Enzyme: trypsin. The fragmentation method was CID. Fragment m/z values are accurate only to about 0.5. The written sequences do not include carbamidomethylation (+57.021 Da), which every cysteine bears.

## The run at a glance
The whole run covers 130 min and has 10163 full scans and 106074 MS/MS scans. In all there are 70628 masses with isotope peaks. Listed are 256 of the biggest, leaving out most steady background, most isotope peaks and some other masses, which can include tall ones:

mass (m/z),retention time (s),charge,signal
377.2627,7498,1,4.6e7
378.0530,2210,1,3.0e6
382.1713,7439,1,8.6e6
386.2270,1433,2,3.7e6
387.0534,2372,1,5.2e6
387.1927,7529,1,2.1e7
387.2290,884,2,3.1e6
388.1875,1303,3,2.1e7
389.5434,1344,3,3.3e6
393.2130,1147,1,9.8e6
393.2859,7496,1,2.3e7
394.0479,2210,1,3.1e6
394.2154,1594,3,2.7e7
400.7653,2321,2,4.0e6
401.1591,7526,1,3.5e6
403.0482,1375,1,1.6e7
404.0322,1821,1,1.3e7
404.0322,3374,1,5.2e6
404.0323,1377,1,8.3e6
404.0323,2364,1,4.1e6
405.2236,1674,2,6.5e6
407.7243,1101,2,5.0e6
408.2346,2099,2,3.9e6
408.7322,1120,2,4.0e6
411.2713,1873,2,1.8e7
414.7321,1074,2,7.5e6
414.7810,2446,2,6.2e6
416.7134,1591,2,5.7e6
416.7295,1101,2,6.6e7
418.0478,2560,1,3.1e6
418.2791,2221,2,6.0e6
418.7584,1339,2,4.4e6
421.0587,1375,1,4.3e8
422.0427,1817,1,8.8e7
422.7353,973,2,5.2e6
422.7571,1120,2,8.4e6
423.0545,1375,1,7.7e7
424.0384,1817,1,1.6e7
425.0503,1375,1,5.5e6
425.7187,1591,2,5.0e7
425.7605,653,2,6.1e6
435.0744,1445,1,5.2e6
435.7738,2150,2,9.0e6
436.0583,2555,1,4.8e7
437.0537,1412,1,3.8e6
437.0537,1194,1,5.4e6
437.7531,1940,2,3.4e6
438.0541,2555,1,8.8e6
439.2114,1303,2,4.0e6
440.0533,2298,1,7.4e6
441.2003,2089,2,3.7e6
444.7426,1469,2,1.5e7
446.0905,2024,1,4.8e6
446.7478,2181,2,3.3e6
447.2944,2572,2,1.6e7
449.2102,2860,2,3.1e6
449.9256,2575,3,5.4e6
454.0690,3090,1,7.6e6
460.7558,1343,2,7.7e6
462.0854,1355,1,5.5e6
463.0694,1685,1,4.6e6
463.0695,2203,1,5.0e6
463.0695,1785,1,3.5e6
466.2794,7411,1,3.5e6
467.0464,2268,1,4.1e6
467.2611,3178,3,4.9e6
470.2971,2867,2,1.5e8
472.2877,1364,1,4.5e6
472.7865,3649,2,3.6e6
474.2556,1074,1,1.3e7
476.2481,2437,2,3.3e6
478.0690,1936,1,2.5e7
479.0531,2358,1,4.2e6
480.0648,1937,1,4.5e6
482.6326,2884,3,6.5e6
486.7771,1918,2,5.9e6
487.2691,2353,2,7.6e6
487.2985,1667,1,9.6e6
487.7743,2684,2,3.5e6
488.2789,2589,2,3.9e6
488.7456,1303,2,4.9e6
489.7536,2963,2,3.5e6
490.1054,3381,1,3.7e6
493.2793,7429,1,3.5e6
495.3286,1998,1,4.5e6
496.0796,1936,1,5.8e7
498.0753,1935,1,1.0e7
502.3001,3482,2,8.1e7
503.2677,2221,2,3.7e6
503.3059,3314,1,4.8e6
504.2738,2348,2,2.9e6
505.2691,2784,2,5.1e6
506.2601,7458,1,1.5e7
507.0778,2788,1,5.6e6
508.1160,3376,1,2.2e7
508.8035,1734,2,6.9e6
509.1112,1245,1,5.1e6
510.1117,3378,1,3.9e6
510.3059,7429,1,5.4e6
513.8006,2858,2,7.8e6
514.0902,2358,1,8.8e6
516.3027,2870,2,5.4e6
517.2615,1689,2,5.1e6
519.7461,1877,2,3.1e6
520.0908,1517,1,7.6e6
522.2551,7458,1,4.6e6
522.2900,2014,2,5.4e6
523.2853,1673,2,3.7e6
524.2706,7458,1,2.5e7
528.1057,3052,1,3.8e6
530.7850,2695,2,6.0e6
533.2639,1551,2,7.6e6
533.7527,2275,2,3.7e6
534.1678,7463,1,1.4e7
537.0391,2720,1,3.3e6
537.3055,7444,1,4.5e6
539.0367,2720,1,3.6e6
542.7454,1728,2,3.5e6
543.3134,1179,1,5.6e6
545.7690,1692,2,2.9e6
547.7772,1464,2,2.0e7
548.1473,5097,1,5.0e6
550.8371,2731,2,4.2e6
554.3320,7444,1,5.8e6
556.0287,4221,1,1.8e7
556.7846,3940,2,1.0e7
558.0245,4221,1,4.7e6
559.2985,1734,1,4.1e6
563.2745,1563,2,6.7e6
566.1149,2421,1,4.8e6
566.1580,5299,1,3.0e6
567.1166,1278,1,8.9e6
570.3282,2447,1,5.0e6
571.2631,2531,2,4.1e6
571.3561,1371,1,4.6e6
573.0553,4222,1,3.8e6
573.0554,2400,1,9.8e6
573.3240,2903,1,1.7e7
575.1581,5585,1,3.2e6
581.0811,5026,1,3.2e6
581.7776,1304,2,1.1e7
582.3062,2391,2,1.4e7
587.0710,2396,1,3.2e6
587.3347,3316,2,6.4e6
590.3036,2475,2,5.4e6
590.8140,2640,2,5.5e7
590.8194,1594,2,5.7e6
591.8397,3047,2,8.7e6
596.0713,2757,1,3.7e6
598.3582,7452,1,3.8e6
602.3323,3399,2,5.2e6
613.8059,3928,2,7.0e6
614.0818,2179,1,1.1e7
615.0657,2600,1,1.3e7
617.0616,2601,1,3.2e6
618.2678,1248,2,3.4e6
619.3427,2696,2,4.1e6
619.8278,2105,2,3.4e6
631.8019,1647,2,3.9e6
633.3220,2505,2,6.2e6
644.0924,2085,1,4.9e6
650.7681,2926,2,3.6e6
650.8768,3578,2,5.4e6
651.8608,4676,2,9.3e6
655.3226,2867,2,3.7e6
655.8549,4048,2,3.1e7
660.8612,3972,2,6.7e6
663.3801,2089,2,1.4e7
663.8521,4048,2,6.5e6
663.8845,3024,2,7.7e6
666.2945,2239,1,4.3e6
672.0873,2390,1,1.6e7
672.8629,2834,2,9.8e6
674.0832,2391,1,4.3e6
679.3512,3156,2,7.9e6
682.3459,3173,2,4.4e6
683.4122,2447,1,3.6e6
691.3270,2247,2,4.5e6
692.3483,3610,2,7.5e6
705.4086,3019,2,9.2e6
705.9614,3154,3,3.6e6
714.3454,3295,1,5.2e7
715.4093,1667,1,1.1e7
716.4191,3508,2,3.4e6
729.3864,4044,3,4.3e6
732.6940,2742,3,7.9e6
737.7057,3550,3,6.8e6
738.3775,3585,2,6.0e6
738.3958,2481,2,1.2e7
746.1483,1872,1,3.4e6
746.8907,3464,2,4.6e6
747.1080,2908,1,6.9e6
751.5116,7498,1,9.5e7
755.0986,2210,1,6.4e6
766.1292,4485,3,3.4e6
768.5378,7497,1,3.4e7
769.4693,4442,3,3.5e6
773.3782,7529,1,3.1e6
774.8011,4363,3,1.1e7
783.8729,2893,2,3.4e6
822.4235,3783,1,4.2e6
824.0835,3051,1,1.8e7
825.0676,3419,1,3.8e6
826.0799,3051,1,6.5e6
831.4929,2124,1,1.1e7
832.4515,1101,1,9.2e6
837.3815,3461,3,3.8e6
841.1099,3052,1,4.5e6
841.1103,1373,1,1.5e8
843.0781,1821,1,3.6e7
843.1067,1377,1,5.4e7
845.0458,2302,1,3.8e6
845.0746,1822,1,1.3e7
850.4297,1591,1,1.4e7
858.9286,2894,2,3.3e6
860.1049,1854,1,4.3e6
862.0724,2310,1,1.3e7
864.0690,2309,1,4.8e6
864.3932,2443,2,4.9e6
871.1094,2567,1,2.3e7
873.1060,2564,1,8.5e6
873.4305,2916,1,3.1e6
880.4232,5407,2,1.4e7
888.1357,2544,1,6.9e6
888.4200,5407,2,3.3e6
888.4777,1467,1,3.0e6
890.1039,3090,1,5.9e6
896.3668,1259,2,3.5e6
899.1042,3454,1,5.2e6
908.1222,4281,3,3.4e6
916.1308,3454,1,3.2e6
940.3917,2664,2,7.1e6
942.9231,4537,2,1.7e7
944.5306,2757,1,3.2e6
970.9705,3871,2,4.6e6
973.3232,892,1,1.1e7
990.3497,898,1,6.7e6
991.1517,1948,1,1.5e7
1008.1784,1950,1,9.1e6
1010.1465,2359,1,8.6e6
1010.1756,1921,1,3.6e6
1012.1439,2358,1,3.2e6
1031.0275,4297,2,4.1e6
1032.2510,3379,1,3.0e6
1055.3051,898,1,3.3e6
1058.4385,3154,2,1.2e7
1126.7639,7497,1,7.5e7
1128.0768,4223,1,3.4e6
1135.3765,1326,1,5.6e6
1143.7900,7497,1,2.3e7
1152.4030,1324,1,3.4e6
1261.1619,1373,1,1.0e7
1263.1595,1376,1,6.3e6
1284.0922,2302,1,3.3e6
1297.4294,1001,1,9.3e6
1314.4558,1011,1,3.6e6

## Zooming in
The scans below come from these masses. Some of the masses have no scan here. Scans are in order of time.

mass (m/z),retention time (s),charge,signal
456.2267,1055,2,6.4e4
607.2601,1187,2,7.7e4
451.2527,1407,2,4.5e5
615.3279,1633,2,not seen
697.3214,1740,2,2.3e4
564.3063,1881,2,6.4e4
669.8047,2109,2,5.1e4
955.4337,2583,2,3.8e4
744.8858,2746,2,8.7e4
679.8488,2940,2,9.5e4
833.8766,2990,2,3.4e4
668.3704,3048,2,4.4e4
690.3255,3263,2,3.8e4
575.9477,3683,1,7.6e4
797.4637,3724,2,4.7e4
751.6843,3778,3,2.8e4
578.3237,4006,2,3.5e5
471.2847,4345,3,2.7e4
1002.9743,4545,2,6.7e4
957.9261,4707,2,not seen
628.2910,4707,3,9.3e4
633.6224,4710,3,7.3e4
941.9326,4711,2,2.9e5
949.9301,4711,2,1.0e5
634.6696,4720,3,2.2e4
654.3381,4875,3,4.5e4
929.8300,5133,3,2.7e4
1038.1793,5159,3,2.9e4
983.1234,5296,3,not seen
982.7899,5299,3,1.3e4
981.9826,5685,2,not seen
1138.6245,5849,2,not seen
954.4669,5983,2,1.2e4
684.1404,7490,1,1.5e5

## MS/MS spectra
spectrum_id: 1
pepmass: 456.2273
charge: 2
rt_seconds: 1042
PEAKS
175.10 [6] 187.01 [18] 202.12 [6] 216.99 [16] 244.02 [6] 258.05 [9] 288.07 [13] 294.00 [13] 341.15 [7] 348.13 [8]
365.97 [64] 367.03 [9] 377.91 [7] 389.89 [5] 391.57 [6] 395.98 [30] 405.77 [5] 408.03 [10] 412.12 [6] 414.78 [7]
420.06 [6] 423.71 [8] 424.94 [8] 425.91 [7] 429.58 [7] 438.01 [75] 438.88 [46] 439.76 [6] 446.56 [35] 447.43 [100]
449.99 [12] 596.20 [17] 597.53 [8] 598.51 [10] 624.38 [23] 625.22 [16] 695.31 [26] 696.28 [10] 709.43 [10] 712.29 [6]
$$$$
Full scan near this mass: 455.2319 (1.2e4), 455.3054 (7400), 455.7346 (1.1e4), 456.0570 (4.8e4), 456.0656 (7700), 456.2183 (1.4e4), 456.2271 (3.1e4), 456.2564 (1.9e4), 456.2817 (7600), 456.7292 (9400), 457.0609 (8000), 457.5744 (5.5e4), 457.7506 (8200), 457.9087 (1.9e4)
Likeliest peptide: TDAPDAPPK
Chance of being right: 99%
Ions assigned:
216.99  b2
244.02  y2
288.07  b3
341.15  y3
348.13  y7++
405.77  y8++
412.12  y4
447.43  precursor-H2O++
624.38  y6
695.31  y7
696.28  y7 M+1

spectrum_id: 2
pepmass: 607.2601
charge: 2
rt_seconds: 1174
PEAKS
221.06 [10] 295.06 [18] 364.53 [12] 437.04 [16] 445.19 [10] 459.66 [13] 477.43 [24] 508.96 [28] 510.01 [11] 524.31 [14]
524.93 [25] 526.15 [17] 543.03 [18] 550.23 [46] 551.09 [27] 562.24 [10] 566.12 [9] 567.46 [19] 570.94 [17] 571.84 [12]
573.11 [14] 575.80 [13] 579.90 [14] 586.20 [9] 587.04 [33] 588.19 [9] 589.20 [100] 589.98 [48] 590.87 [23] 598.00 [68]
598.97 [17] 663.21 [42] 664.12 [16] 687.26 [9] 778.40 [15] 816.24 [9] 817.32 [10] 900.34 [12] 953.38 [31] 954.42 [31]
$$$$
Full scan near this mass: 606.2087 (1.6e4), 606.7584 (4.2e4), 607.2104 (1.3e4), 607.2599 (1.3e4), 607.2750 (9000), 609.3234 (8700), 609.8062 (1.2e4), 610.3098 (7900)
Likeliest peptide: MQHEHPGTFE selected as M+1
Chance of being right: 99%
Ions assigned:
295.06  y2
459.66  b8++
477.43  y8++
526.15  b4
550.23  y5
598.00  precursor-H2O++
663.21  b5
664.12  b5 M+1
687.26  y6
816.24  y7
817.32  b7
900.34  b8-H2O
953.38  y8

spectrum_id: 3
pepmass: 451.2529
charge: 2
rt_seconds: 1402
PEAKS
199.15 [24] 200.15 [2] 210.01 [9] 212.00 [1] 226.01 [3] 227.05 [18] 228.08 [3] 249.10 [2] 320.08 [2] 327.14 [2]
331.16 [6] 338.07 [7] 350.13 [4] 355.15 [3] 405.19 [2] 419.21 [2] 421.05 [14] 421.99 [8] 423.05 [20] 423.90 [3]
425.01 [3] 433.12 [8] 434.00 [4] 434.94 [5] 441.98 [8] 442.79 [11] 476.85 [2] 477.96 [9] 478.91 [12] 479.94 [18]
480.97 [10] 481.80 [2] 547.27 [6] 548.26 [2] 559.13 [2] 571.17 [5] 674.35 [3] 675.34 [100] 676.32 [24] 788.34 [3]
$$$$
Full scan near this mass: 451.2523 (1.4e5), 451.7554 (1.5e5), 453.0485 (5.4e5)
Likeliest peptide: LIGATDPSK
Chance of being right: 65%
Could also be: none of these [35%]
Ions assigned:
199.15  a2
227.05  b2
331.16  y3
355.15  b4
547.27  y5
548.26  y5 M+1
571.17  b6
675.34  y7
676.32  y7 M+1
788.34  y8

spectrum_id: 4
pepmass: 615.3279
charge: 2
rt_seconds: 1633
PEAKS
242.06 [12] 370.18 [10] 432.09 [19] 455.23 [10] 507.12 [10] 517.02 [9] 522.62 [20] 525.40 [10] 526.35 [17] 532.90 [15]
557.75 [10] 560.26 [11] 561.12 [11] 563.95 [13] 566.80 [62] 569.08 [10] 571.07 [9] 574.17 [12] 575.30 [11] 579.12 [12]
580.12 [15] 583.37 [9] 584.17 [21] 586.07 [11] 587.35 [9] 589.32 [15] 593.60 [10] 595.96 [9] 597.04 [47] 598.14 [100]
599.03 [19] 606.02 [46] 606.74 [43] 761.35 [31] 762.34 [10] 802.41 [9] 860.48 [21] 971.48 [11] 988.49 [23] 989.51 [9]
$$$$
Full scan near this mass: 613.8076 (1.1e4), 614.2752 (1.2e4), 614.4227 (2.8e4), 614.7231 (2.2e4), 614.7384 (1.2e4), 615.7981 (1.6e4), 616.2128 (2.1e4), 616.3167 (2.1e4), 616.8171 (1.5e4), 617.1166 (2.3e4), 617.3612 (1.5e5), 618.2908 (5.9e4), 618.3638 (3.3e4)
Likeliest peptide: LQQVGDNLSQK
Chance of being right: 99%
Ions assigned:
242.06  b2
370.18  b3
526.35  b5
589.32  y5
606.02  precursor-H2O++
761.35  y7
762.34  y7 M+1
860.48  y8
971.48  y9-NH3
988.49  y9
989.51  y9 M+1

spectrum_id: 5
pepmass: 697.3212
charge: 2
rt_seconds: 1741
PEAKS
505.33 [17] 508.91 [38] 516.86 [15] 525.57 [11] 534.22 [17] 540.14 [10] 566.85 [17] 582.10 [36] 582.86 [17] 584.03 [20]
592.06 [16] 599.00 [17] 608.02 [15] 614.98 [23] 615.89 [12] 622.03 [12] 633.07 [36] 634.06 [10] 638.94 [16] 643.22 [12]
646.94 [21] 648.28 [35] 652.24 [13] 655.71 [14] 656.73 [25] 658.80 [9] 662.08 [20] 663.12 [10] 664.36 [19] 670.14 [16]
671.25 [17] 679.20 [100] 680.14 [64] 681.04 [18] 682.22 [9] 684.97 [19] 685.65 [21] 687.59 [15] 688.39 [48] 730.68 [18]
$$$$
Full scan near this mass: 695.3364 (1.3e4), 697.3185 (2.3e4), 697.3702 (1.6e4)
Likeliest peptide: EAAVMAAASSGSGER
Chance of being right: 60%
Could also be: QKNNVENSGM[Oxidation]EK [5%]; none of these [35%]
Different peptides fit this precursor.
Ions assigned, taking the likeliest candidate:
592.06  y6
633.07  y14++
679.20  y7
688.39  precursor-H2O++

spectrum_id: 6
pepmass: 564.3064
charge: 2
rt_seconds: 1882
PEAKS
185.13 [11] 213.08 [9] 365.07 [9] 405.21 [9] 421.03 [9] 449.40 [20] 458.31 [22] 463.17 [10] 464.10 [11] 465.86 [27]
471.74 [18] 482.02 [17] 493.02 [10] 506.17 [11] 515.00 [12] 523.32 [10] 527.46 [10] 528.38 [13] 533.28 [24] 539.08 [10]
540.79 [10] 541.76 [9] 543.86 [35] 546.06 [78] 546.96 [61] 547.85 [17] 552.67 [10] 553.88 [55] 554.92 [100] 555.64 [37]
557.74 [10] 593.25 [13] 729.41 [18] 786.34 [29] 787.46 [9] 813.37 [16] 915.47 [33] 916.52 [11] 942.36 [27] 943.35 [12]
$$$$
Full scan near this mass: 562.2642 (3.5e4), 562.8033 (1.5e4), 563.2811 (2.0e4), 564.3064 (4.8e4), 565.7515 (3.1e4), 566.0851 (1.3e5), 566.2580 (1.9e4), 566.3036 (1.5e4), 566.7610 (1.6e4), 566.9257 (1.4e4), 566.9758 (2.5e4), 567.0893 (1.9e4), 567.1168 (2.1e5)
Likeliest peptide: VLEGPVGATER
Chance of being right: 99%
Ions assigned:
185.13  a2
213.08  b2
405.21  y3
458.31  y9++ or y4-H2O
515.00  y10++
533.28  y5
554.92  precursor-H2O++
729.41  y7
786.34  y8
787.46  y8 M+1
915.47  y9
916.52  y9 M+1

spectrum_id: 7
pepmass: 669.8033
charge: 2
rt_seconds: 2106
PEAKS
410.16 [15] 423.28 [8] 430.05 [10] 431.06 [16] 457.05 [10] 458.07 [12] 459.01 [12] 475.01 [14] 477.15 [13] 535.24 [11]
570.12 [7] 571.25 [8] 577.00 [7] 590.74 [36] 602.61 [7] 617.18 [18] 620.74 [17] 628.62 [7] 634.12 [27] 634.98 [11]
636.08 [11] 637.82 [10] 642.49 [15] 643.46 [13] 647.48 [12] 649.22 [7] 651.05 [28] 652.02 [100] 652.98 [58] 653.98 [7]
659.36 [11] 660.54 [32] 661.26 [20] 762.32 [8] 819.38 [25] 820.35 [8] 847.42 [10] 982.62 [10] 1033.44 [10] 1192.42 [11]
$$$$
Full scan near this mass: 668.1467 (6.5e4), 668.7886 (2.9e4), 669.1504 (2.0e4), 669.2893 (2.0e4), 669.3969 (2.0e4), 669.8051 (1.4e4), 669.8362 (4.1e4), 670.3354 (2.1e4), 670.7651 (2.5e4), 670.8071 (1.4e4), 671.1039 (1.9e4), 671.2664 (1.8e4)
Likeliest peptide: SAM[Oxidation]GEEQICAVK
Chance of being right: 99%
Ions assigned:
477.15  y4
590.74  y10++
660.54  precursor-H2O++
847.42  y7
1033.44  y9
1192.42  b11

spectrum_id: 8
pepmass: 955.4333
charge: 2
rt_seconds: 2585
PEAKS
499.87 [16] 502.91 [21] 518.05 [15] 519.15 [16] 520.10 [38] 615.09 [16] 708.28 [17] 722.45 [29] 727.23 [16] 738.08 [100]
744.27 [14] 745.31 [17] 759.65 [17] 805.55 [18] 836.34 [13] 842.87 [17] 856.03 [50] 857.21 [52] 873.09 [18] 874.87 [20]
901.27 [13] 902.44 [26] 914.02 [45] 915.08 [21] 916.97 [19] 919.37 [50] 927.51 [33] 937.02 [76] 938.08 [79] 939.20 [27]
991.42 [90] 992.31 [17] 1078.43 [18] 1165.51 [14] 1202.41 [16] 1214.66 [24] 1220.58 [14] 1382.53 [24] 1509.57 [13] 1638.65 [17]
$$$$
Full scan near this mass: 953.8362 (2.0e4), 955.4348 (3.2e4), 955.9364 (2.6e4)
Likeliest peptide: VSDVQTDSSPGECIYPR
Chance of being right: 90%
Ions assigned:
708.28  y5
727.23  b7-H2O
745.31  b7
901.27  b9-H2O
902.44  b9-NH3
919.37  b9
991.42  y8
992.31  y8 M+1
1078.43  y9
1165.51  y10
1202.41  b12
1509.57  y13
1638.65  b15

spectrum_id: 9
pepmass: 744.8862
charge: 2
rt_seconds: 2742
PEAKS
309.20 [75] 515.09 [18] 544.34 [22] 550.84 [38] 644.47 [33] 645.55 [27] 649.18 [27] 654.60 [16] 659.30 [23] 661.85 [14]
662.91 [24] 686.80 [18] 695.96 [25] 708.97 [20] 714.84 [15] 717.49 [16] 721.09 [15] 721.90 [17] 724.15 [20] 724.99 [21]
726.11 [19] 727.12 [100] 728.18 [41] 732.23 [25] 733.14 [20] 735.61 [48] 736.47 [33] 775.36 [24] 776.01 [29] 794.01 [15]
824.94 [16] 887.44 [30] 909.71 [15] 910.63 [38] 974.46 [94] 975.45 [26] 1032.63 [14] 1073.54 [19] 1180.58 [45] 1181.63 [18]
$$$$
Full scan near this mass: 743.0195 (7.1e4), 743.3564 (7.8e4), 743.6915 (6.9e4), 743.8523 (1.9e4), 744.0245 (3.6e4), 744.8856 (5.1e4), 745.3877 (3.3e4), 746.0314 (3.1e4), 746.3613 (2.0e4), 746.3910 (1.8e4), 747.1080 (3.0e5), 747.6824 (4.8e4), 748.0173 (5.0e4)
Likeliest peptide: ISSQVSDLDQQLR
Chance of being right: 99%
Ions assigned:
515.09  b5
544.34  y4
659.30  y5
717.49  b7
735.61  precursor-H2O++
887.44  y7
974.46  y8
975.45  y8 M+1
1073.54  y9 or b10

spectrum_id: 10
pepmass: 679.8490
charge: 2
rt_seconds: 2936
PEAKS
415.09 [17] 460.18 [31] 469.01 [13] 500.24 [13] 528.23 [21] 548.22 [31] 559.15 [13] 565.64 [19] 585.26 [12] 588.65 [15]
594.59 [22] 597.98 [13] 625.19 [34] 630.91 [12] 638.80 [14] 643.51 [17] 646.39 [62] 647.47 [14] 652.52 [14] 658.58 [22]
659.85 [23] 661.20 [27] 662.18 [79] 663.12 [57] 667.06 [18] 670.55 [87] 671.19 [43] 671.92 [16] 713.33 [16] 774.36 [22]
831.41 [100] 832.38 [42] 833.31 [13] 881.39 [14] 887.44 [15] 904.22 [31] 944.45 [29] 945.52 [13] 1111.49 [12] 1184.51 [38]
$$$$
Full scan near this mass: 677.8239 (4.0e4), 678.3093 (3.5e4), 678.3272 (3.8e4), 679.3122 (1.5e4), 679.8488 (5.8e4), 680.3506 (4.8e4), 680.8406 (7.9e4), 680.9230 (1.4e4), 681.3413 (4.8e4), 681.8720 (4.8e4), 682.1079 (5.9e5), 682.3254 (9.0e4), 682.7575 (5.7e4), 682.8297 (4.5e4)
Likeliest peptide: GIDEIGQSVDAVR
Chance of being right: 99%
Ions assigned:
415.09  b4
460.18  y4
500.24  a5
528.23  b5
559.15  y5
585.26  b6
646.39  y6
647.47  y6 M+1
670.55  precursor-H2O++
713.33  b7
774.36  y7
831.41  y8
832.38  y8 M+1
881.39  b9-H2O
944.45  y9
945.52  y9 M+1
1184.51  b12

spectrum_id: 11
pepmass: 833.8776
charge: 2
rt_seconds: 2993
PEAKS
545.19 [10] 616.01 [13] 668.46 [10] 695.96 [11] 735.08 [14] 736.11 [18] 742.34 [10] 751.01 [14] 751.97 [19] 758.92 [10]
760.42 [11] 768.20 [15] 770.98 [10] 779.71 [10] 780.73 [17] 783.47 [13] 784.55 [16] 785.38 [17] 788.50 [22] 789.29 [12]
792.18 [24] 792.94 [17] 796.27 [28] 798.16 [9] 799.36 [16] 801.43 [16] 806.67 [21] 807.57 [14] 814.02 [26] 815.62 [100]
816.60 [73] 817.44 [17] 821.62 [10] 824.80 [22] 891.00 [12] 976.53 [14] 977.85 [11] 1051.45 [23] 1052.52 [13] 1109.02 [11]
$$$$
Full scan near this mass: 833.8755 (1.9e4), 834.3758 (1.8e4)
Likeliest peptide: AMEDDETSATALDGLK
Chance of being right: 90%
Ions assigned:
668.46  y13++
788.50  y8
792.18  b7
824.80  precursor-H2O++
976.53  y10
1051.45  b10
1052.52  b10 M+1

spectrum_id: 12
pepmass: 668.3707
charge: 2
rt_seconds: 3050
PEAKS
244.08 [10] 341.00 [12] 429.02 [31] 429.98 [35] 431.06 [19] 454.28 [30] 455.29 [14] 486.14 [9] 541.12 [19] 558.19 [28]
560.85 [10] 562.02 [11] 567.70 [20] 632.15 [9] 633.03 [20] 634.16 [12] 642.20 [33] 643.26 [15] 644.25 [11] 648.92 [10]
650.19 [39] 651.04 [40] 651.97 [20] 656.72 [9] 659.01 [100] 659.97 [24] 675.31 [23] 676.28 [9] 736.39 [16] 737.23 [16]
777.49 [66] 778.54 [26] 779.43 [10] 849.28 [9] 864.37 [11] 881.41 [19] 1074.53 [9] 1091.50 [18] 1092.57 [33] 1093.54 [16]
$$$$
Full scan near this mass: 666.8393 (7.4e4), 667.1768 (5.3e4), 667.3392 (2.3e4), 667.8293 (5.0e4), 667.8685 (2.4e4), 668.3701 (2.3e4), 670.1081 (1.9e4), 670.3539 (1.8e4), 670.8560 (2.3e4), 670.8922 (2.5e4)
Likeliest peptide: AENNEPILPLPK selected as M+1
Chance of being right: 99%
Ions assigned:
244.08  y2
341.00  y6++
429.02  b4
454.28  y4
541.12  b5-NH3
558.19  b5
659.01  precursor-H2O++
777.49  y7
778.54  y7 M+1
864.37  b8-NH3
881.41  b8
1074.53  b10-NH3
1091.50  b10

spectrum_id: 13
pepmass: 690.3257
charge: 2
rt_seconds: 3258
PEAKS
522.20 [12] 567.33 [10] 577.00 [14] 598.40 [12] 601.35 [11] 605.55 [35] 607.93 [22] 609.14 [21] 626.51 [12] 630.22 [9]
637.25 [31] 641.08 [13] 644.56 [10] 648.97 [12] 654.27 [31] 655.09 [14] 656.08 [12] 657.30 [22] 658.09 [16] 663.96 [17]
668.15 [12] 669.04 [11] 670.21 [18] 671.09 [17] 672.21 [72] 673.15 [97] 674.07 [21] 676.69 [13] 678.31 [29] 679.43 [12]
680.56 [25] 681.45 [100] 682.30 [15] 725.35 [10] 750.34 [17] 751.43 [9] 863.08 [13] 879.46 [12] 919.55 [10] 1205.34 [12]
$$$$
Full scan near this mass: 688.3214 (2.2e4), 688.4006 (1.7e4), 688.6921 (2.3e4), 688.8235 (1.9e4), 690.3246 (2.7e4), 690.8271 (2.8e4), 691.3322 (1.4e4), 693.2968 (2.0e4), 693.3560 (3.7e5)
Likeliest peptide: GLTNDEIDEAFR
Chance of being right: 99%
Ions assigned:
522.20  y4
605.55  y10++
630.22  b6
637.25  y5
681.45  precursor-H2O++
725.35  b7-H2O
750.34  y6
751.43  y6 M+1
879.46  y7
1205.34  b11

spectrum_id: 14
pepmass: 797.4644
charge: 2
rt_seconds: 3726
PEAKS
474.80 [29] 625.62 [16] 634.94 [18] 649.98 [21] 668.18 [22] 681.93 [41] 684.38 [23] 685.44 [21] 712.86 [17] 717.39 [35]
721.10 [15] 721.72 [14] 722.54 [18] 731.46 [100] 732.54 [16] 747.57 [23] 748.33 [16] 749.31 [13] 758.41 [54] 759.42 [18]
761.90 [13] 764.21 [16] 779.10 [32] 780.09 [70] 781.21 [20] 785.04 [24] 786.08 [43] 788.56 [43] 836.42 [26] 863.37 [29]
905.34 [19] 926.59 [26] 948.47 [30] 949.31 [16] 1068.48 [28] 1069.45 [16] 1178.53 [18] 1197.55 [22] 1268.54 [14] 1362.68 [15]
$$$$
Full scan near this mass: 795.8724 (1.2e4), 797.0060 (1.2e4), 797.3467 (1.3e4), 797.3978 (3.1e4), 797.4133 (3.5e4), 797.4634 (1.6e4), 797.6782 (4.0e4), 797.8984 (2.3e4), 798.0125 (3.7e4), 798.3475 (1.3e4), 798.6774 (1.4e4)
Likeliest peptide: VPEAGTLGALPAASLVK
Chance of being right: 90%
Ions assigned:
634.94  y14++
668.18  b7
788.56  precursor-H2O++
926.59  y10
1197.55  y13
1268.54  y14

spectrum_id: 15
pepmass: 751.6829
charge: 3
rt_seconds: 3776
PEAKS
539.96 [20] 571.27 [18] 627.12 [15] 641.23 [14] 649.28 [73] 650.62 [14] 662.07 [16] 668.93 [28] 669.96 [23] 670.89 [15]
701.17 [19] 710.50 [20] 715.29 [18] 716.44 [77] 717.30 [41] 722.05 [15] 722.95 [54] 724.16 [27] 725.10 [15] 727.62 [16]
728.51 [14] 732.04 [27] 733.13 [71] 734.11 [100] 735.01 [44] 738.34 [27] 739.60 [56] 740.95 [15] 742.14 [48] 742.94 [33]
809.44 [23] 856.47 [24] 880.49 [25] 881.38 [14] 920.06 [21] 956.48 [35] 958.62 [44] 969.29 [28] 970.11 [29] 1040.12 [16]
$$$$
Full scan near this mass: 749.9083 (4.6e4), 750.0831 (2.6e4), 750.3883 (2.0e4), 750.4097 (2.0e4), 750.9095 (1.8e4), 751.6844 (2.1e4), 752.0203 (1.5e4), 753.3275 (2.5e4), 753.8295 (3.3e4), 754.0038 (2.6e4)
Likeliest peptide: EGHPVCYNALGVFADEGVYR
Chance of being right: 75%
Could also be: none of these [25%]
Ions assigned:
571.27  b10++
649.28  b12++ or y12++
722.95  b13++
738.34  y6
809.44  y7
880.49  b16++
956.48  y8
958.62  b18++
1040.12  b19++

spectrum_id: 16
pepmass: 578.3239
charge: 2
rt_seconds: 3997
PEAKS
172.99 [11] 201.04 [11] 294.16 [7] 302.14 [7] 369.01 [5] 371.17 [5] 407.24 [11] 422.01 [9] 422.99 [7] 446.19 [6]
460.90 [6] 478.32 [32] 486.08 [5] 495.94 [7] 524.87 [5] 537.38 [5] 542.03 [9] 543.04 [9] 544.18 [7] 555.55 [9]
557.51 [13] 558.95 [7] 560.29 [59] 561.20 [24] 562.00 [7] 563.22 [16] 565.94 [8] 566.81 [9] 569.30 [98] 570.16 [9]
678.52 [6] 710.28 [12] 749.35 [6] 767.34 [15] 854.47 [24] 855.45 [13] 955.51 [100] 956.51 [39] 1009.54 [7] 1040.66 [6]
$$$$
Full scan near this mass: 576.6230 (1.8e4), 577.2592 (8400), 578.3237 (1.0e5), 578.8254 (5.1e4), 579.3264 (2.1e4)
Likeliest peptide: SITSGFGVLFK
Chance of being right: 99%
Ions assigned:
172.99  a2
201.04  b2
294.16  y2
302.14  b3
371.17  b4-H2O
407.24  y3
446.19  b5
478.32  y9++
563.22  y5
569.30  precursor-H2O++
710.28  y6
749.35  b8
767.34  y7
854.47  y8
855.45  y8 M+1
955.51  y9
956.51  y9 M+1
1009.54  b10

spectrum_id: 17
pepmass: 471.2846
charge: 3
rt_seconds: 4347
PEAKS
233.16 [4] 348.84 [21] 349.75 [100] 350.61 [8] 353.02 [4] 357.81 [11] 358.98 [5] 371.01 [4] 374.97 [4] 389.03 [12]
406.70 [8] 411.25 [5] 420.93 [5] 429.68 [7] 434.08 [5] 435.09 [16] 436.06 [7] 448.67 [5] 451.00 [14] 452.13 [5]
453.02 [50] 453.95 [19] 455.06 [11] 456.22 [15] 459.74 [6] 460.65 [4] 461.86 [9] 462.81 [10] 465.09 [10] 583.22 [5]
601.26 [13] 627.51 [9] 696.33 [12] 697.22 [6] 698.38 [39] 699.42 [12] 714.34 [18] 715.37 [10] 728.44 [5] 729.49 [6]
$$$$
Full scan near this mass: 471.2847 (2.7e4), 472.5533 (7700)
Likeliest peptide: GTVEITIPVELIK
Chance of being right: 50%
Could also be: none of these [50%]
Ions assigned:
348.84  b7-H2O++
349.75  y6++
357.81  b7++
601.26  y5 or b6
627.51  y11++
696.33  b7-H2O
697.22  b7-H2O M+1
698.38  y6
699.42  y6 M+1
714.34  b7
715.37  b7 M+1

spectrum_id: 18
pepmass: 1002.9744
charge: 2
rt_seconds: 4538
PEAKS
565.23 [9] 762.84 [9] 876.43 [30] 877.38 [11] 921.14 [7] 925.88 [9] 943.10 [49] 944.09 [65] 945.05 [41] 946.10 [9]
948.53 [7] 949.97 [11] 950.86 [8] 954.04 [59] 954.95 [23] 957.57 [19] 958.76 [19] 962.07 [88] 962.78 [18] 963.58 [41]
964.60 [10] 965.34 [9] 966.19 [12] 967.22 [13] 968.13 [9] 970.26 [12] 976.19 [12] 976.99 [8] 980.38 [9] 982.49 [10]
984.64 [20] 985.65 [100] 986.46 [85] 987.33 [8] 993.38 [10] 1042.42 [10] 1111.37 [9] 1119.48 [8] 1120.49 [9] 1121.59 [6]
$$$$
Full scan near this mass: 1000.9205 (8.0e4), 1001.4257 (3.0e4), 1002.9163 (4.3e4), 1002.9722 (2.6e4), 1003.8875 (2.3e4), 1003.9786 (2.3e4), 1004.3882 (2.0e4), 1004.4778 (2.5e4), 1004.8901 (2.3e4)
Likeliest peptide: FTSDSFEDLSPTIGVDFK
Chance of being right: 60%
Could also be: none of these [40%]
Ions assigned:
565.23  y5
876.43  y8
877.38  y8 M+1
963.58  y9
964.60  y9 M+1
1042.42  b9
1111.37  b10-H2O

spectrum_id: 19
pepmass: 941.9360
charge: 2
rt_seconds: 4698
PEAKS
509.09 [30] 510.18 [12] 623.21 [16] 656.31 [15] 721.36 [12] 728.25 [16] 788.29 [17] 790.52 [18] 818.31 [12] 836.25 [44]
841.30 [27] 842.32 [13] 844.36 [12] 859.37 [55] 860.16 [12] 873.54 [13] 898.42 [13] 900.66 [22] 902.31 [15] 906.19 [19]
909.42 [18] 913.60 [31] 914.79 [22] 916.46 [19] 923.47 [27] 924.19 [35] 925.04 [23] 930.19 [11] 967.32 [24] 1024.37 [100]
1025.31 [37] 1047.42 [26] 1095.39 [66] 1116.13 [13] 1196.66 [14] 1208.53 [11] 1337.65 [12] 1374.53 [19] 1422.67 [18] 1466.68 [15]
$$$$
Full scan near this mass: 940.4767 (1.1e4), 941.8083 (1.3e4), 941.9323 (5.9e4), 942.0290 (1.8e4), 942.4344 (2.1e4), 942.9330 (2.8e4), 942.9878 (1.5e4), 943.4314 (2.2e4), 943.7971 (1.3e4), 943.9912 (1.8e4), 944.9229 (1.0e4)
Likeliest peptide: MTAIEELAGMDVLCSDK
Chance of being right: 99%
Ions assigned:
509.09  y4
510.18  y4 M+1
721.36  y6
788.29  b7
790.52  y14++
818.31  y7-H2O
836.25  y7
841.30  b8-H2O
842.32  b8-H2O M+1
859.37  b8
898.42  b9-H2O
916.46  b9
967.32  y8
1024.37  y9
1025.31  y9 M+1
1047.42  b10
1095.39  y10
1208.53  y11
1337.65  y12
1374.53  b13
1466.68  y13

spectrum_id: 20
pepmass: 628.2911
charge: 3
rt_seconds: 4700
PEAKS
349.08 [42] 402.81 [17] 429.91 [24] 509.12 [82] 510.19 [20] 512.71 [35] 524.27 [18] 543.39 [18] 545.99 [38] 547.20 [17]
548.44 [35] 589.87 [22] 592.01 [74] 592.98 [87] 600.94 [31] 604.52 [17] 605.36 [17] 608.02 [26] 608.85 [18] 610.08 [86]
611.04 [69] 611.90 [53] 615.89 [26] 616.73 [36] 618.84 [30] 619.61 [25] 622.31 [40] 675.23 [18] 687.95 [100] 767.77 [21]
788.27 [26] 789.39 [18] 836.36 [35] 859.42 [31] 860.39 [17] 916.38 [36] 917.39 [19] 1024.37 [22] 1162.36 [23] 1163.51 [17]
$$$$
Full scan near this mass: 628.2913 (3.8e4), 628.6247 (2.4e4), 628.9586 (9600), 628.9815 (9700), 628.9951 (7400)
Same neutral mass as scan 19, in a different charge state and at about the same time. Shared peaks include that scan's b7, b8, b9, y4, y7 and y9.
Likeliest peptide: MTAIEELAGMDVLCSDK
Chance of being right: 99%
Ions assigned:
349.08  y3
509.12  y4
510.19  y4 M+1
512.71  y9++
524.27  b10++
545.99  b5
548.44  y10++
604.52  y11++
622.31  y5
675.23  b6
687.95  b13++
767.77  b14++
788.27  b7
836.36  y7
859.42  b8
860.39  b8 M+1
916.38  b9
917.39  b9 M+1
1024.37  y9
1162.36  b11
1163.51  b11 M+1

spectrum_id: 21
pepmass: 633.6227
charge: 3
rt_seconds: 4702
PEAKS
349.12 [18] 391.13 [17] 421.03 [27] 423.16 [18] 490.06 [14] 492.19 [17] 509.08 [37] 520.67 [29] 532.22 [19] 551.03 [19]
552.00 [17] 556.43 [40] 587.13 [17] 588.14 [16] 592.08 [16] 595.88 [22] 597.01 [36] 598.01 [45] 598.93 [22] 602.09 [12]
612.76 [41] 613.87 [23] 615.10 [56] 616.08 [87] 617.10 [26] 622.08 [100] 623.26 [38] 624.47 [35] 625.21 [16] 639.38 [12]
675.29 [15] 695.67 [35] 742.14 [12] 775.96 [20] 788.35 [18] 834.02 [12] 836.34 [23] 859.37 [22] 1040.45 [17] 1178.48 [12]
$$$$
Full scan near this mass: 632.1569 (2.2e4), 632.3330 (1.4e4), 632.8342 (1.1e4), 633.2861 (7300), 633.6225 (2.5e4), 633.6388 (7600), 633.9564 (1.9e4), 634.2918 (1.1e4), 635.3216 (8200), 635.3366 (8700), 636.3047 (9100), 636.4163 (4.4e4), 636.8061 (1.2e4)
Against scan 19, this peptide measures about 15.99 Da heavier. Shared peaks include scan 19's b7, b8, y4 and y7. Moved by the same mass: that scan's y9 to 1040.45.
Likeliest peptide: MTAIEELAGM[Oxidation]DVLCSDK
Chance of being right: 99%
Ions assigned:
349.12  y3
492.19  y8++
509.08  y4
520.67  y9++
532.22  b10++
556.43  y10++
612.76  y11++
622.08  y5
623.26  y5 M+1
639.38  b12++
675.29  b6
695.67  b13++
742.14  y13++
775.96  b14++
788.35  b7
834.02  y15++
836.34  y7
859.37  b8
1040.45  y9
1178.48  b11

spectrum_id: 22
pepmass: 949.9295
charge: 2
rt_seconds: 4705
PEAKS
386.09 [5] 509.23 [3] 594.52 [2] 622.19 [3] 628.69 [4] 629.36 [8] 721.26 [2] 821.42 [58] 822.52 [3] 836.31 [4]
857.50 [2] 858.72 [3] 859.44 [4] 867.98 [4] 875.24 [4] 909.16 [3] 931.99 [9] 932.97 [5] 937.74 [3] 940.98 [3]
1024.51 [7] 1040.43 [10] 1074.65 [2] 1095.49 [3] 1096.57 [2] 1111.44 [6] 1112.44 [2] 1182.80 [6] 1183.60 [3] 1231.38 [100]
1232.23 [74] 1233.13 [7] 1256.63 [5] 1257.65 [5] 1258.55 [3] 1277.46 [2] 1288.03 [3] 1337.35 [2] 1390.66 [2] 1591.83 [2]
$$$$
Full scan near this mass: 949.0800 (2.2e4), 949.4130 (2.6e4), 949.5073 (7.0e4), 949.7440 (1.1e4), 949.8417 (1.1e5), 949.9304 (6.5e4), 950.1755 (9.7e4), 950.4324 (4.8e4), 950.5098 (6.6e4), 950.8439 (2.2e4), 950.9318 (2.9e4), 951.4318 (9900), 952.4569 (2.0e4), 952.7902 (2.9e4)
Same neutral mass as scan 21, at another charge and at about the same time. A modification may sit on another residue here, which would move the fragments between the two sites. The peaks in common include that scan's y4, y5 and y7.
Likeliest peptide: M[Oxidation]TAIEELAGMDVLCSDK
Chance of being right: 80%
Could also be: MTAIEELAGM[Oxidation]DVLCSDK [5%]
The doubt is over which residue is modified.
Ions assigned, taking the likeliest candidate:
509.23  y4
622.19  y5
721.26  y6
836.31  y7
857.50  b8-H2O
875.24  b8
931.99  b9
932.97  b9 M+1
940.98  precursor-H2O++
1024.51  y9
1095.49  y10
1096.57  y10 M+1
1277.46  b12
1337.35  y12
1390.66  b13

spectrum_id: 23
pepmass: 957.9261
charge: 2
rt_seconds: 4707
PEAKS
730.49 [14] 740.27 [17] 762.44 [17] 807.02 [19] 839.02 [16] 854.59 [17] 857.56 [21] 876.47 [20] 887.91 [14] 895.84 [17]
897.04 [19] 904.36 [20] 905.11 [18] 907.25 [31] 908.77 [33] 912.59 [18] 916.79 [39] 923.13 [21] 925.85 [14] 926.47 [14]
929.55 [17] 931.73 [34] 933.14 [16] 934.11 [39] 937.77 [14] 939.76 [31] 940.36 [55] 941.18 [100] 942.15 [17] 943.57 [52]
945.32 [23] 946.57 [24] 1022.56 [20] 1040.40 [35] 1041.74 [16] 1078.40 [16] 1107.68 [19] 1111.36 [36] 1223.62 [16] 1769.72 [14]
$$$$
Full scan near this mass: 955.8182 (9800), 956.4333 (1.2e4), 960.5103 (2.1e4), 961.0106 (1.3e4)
Likeliest peptide: M[Oxidation]TAIEELAGM[Oxidation]DVLCSDK
Chance of being right: 60%
Could also be: none of these [40%]
Ions assigned:
1040.40  y9
1111.36  y10

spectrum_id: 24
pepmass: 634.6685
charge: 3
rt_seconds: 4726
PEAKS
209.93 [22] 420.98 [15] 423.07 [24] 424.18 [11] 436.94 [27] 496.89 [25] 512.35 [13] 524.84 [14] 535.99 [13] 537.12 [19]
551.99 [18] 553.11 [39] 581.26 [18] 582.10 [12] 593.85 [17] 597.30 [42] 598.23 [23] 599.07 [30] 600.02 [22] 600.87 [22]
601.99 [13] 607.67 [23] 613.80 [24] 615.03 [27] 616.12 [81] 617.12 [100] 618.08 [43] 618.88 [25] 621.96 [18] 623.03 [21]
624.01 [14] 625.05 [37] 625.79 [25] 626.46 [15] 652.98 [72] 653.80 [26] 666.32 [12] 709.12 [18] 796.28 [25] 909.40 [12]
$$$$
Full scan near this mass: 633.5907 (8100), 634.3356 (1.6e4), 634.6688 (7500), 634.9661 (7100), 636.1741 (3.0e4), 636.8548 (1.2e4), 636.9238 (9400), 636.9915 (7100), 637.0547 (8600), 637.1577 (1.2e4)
Likeliest peptide: IQNLQPGQIIMDIDFR selected as M+1
Chance of being right: 60%
Could also be: none of these [40%]
Ions assigned:
436.94  y3
496.89  b9++
553.11  b10++
597.30  b5
652.98  y11++
666.32  a6
796.28  y6
909.40  y7

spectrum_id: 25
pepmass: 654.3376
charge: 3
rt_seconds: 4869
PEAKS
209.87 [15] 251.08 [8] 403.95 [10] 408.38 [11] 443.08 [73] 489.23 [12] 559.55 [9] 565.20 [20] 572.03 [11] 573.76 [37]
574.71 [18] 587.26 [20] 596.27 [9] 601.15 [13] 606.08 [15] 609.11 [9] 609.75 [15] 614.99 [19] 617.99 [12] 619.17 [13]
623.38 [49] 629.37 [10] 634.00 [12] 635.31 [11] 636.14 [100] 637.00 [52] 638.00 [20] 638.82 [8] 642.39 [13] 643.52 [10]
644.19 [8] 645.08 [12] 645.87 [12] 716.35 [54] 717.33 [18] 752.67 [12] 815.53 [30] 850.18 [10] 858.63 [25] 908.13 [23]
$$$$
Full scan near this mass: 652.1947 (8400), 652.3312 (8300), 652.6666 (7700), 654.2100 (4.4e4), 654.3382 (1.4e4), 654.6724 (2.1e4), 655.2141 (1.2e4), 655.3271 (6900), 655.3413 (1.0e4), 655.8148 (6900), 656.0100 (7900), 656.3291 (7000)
Likeliest peptide: GLTHFDVDNFVEEVLVK
Chance of being right: 99%
Ions assigned:
408.38  y7++
443.08  b8++
573.76  b10++
587.26  y5
596.27  y10++
623.38  b11++
645.87  y11++
716.35  y6
717.33  y6 M+1
752.67  b13++
815.53  y7
858.63  b15++
908.13  b16++

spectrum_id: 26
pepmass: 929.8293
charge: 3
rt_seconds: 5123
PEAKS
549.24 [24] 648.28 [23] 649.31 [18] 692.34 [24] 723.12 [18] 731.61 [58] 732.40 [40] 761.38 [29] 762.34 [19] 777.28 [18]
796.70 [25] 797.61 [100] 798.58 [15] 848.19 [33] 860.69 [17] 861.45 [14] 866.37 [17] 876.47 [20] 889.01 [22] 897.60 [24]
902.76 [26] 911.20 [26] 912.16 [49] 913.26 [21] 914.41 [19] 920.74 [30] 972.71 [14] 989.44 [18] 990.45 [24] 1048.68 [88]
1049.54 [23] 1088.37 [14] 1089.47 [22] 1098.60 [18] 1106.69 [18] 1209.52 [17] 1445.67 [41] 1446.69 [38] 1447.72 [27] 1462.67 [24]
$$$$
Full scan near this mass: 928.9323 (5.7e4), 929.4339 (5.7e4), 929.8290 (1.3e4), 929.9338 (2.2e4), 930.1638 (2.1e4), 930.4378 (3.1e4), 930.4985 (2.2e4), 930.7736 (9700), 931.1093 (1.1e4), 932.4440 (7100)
Likeliest peptide: ALSSAYVPIGATLVSPEIAAVVDSQSNK
Chance of being right: 60%
Could also be: none of these [40%]
Ions assigned:
692.34  b7
723.12  y14++
761.38  a8
777.28  y7
876.47  y8
912.16  b19-H2O++
1048.68  y21++

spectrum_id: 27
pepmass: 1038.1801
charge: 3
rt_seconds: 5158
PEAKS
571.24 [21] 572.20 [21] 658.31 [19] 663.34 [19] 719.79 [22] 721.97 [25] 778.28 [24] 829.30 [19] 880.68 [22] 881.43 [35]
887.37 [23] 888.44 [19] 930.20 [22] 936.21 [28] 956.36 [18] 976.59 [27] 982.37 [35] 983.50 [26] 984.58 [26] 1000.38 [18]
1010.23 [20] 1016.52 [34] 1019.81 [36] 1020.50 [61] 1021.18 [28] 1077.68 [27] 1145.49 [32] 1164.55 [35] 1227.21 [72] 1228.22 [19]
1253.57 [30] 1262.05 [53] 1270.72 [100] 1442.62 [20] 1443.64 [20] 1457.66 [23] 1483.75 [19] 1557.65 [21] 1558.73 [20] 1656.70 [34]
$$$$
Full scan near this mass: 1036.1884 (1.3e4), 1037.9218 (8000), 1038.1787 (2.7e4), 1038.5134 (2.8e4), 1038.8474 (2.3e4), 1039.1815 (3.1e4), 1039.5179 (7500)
Likeliest peptide: VFDIDPVTQQVTIVDPEAYTYDDEVIK
Chance of being right: 90%
Ions assigned:
719.79  b13-H2O++
721.97  y12++
778.28  b14++
829.30  y14++
881.43  y7
887.37  b8
936.21  y16++
976.59  y17-H2O++
982.37  y8
983.50  y8 M+1
984.58  b18++
1145.49  y9
1164.55  y20++
1262.05  y22++
1442.62  y12
1443.64  y12 M+1
1483.75  b26++
1557.65  y13
1558.73  y13 M+1
1656.70  y14

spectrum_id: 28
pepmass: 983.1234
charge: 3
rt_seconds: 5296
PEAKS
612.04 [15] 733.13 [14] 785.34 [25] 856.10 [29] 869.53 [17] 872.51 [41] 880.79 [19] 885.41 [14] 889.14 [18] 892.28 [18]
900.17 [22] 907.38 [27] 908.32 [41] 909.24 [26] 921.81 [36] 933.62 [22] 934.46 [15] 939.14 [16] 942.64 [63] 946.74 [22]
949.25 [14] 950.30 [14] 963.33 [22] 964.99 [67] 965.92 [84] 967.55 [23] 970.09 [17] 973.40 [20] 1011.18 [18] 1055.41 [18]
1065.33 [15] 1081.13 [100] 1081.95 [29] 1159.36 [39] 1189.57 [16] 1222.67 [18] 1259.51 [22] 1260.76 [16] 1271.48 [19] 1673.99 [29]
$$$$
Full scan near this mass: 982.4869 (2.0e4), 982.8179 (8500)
Likeliest peptide: DVDVESSSATLMETEEGFQPVFFQPR selected as M+2
Chance of being right: 40%
Could also be: none of these [60%]
Ions assigned:
612.04  y10++
733.13  b14++
856.10  y14++
872.51  y7-H2O
921.81  y15++
963.33  a10
973.40  b10-H2O
1222.67  y10
1259.51  y22++

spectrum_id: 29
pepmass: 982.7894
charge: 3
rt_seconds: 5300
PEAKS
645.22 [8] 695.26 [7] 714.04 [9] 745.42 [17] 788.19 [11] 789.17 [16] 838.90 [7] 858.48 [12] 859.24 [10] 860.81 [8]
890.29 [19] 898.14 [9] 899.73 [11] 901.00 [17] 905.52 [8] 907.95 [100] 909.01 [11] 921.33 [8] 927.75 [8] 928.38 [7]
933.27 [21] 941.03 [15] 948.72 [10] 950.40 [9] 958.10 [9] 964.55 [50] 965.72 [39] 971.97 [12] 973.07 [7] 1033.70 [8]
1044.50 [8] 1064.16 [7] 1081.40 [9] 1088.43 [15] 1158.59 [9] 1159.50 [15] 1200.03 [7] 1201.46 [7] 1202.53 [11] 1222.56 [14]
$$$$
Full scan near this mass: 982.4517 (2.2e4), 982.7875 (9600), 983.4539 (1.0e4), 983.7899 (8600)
Likeliest peptide: DVDVESSSATLMETEEGFQPVFFQPR selected as M+1
Chance of being right: 60%
Could also be: none of these [40%]
Ions assigned:
645.22  b6
890.29  b9 or y7
921.33  y15++
964.55  b18++
1064.16  y18++
1200.03  b22++
1222.56  y10

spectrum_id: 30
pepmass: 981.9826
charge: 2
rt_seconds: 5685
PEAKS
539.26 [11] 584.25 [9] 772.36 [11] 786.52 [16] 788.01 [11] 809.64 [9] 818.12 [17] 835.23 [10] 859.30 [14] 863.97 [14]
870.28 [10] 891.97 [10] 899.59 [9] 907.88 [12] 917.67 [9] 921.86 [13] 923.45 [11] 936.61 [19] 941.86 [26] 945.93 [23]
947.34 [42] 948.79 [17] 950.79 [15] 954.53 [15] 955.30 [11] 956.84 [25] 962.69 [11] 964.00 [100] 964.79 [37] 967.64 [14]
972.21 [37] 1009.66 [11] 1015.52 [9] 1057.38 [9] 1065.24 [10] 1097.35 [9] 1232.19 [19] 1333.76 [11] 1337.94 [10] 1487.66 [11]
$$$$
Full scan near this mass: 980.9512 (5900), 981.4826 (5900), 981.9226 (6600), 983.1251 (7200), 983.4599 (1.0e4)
Likeliest peptide: none found

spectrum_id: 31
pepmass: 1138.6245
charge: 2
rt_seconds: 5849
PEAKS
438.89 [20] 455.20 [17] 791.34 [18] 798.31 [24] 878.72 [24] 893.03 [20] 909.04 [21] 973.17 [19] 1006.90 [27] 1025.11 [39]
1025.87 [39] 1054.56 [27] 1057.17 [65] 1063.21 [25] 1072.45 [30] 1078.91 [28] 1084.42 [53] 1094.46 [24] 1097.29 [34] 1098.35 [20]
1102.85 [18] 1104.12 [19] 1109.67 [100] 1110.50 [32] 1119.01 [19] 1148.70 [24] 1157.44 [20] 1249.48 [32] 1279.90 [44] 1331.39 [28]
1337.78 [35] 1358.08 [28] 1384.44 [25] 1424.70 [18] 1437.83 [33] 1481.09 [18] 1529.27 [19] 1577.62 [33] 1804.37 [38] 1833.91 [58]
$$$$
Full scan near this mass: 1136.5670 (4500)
Likeliest peptide: LVSYFELSDLPTLVLIGPDGK
Chance of being right: 90%
Ions assigned:
455.20  y5-H2O
798.31  y8
1054.56  b9
1109.67  y11
1110.50  y11 M+1
1337.78  y13
1424.70  y14

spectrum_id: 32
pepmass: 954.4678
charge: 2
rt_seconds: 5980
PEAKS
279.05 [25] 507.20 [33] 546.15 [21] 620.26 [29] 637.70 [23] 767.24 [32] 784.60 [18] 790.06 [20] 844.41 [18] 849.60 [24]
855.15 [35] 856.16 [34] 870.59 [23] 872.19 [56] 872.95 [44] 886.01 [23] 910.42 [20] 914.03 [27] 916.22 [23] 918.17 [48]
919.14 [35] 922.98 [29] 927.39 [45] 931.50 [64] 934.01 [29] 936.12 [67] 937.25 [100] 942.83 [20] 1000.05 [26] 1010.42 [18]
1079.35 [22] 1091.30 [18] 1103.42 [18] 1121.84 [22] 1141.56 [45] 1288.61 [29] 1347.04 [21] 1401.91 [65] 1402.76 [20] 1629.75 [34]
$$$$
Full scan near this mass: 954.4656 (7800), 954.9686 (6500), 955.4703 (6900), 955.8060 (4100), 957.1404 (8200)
Likeliest peptide: VAPGDVVEMSGVFLPMPY
Chance of being right: 80%
Could also be: none of these [20%]
Ions assigned:
279.05  y2
507.20  y4
620.26  y5 or b7-H2O
767.24  y6
1010.42  y9
1141.56  y10 or b12
1288.61  b13
1629.75  b16

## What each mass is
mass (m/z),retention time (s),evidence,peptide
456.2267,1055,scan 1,TDAPDAPPK
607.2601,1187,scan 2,MQHEHPGTFE selected as M+1
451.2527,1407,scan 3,LIGATDPSK (uncertain)
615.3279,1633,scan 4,LQQVGDNLSQK
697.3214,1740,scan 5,EAAVMAAASSGSGER (uncertain)
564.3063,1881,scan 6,VLEGPVGATER
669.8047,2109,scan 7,SAM[Oxidation]GEEQICAVK
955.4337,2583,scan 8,VSDVQTDSSPGECIYPR
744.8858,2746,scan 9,ISSQVSDLDQQLR
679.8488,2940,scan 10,GIDEIGQSVDAVR
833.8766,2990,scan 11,AMEDDETSATALDGLK
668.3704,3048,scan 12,AENNEPILPLPK selected as M+1
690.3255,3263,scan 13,GLTNDEIDEAFR
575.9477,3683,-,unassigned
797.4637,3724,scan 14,VPEAGTLGALPAASLVK
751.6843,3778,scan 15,EGHPVCYNALGVFADEGVYR (uncertain)
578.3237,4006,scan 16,SITSGFGVLFK
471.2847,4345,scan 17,GTVEITIPVELIK (uncertain)
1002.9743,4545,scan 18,FTSDSFEDLSPTIGVDFK (uncertain)
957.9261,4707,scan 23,M[Oxidation]TAIEELAGM[Oxidation]DVLCSDK (uncertain)
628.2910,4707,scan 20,MTAIEELAGMDVLCSDK
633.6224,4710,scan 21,MTAIEELAGM[Oxidation]DVLCSDK
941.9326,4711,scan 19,MTAIEELAGMDVLCSDK
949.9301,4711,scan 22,M[Oxidation]TAIEELAGMDVLCSDK (site uncertain)
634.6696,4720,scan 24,IQNLQPGQIIMDIDFR selected as M+1 (uncertain)
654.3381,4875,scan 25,GLTHFDVDNFVEEVLVK
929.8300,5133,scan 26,ALSSAYVPIGATLVSPEIAAVVDSQSNK (uncertain)
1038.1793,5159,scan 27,VFDIDPVTQQVTIVDPEAYTYDDEVIK
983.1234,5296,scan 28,DVDVESSSATLMETEEGFQPVFFQPR selected as M+2 (only a guess)
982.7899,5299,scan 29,DVDVESSSATLMETEEGFQPVFFQPR selected as M+1 (uncertain)
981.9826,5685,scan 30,unassigned
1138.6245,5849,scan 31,LVSYFELSDLPTLVLIGPDGK
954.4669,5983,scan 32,VAPGDVVEMSGVFLPMPY (uncertain)
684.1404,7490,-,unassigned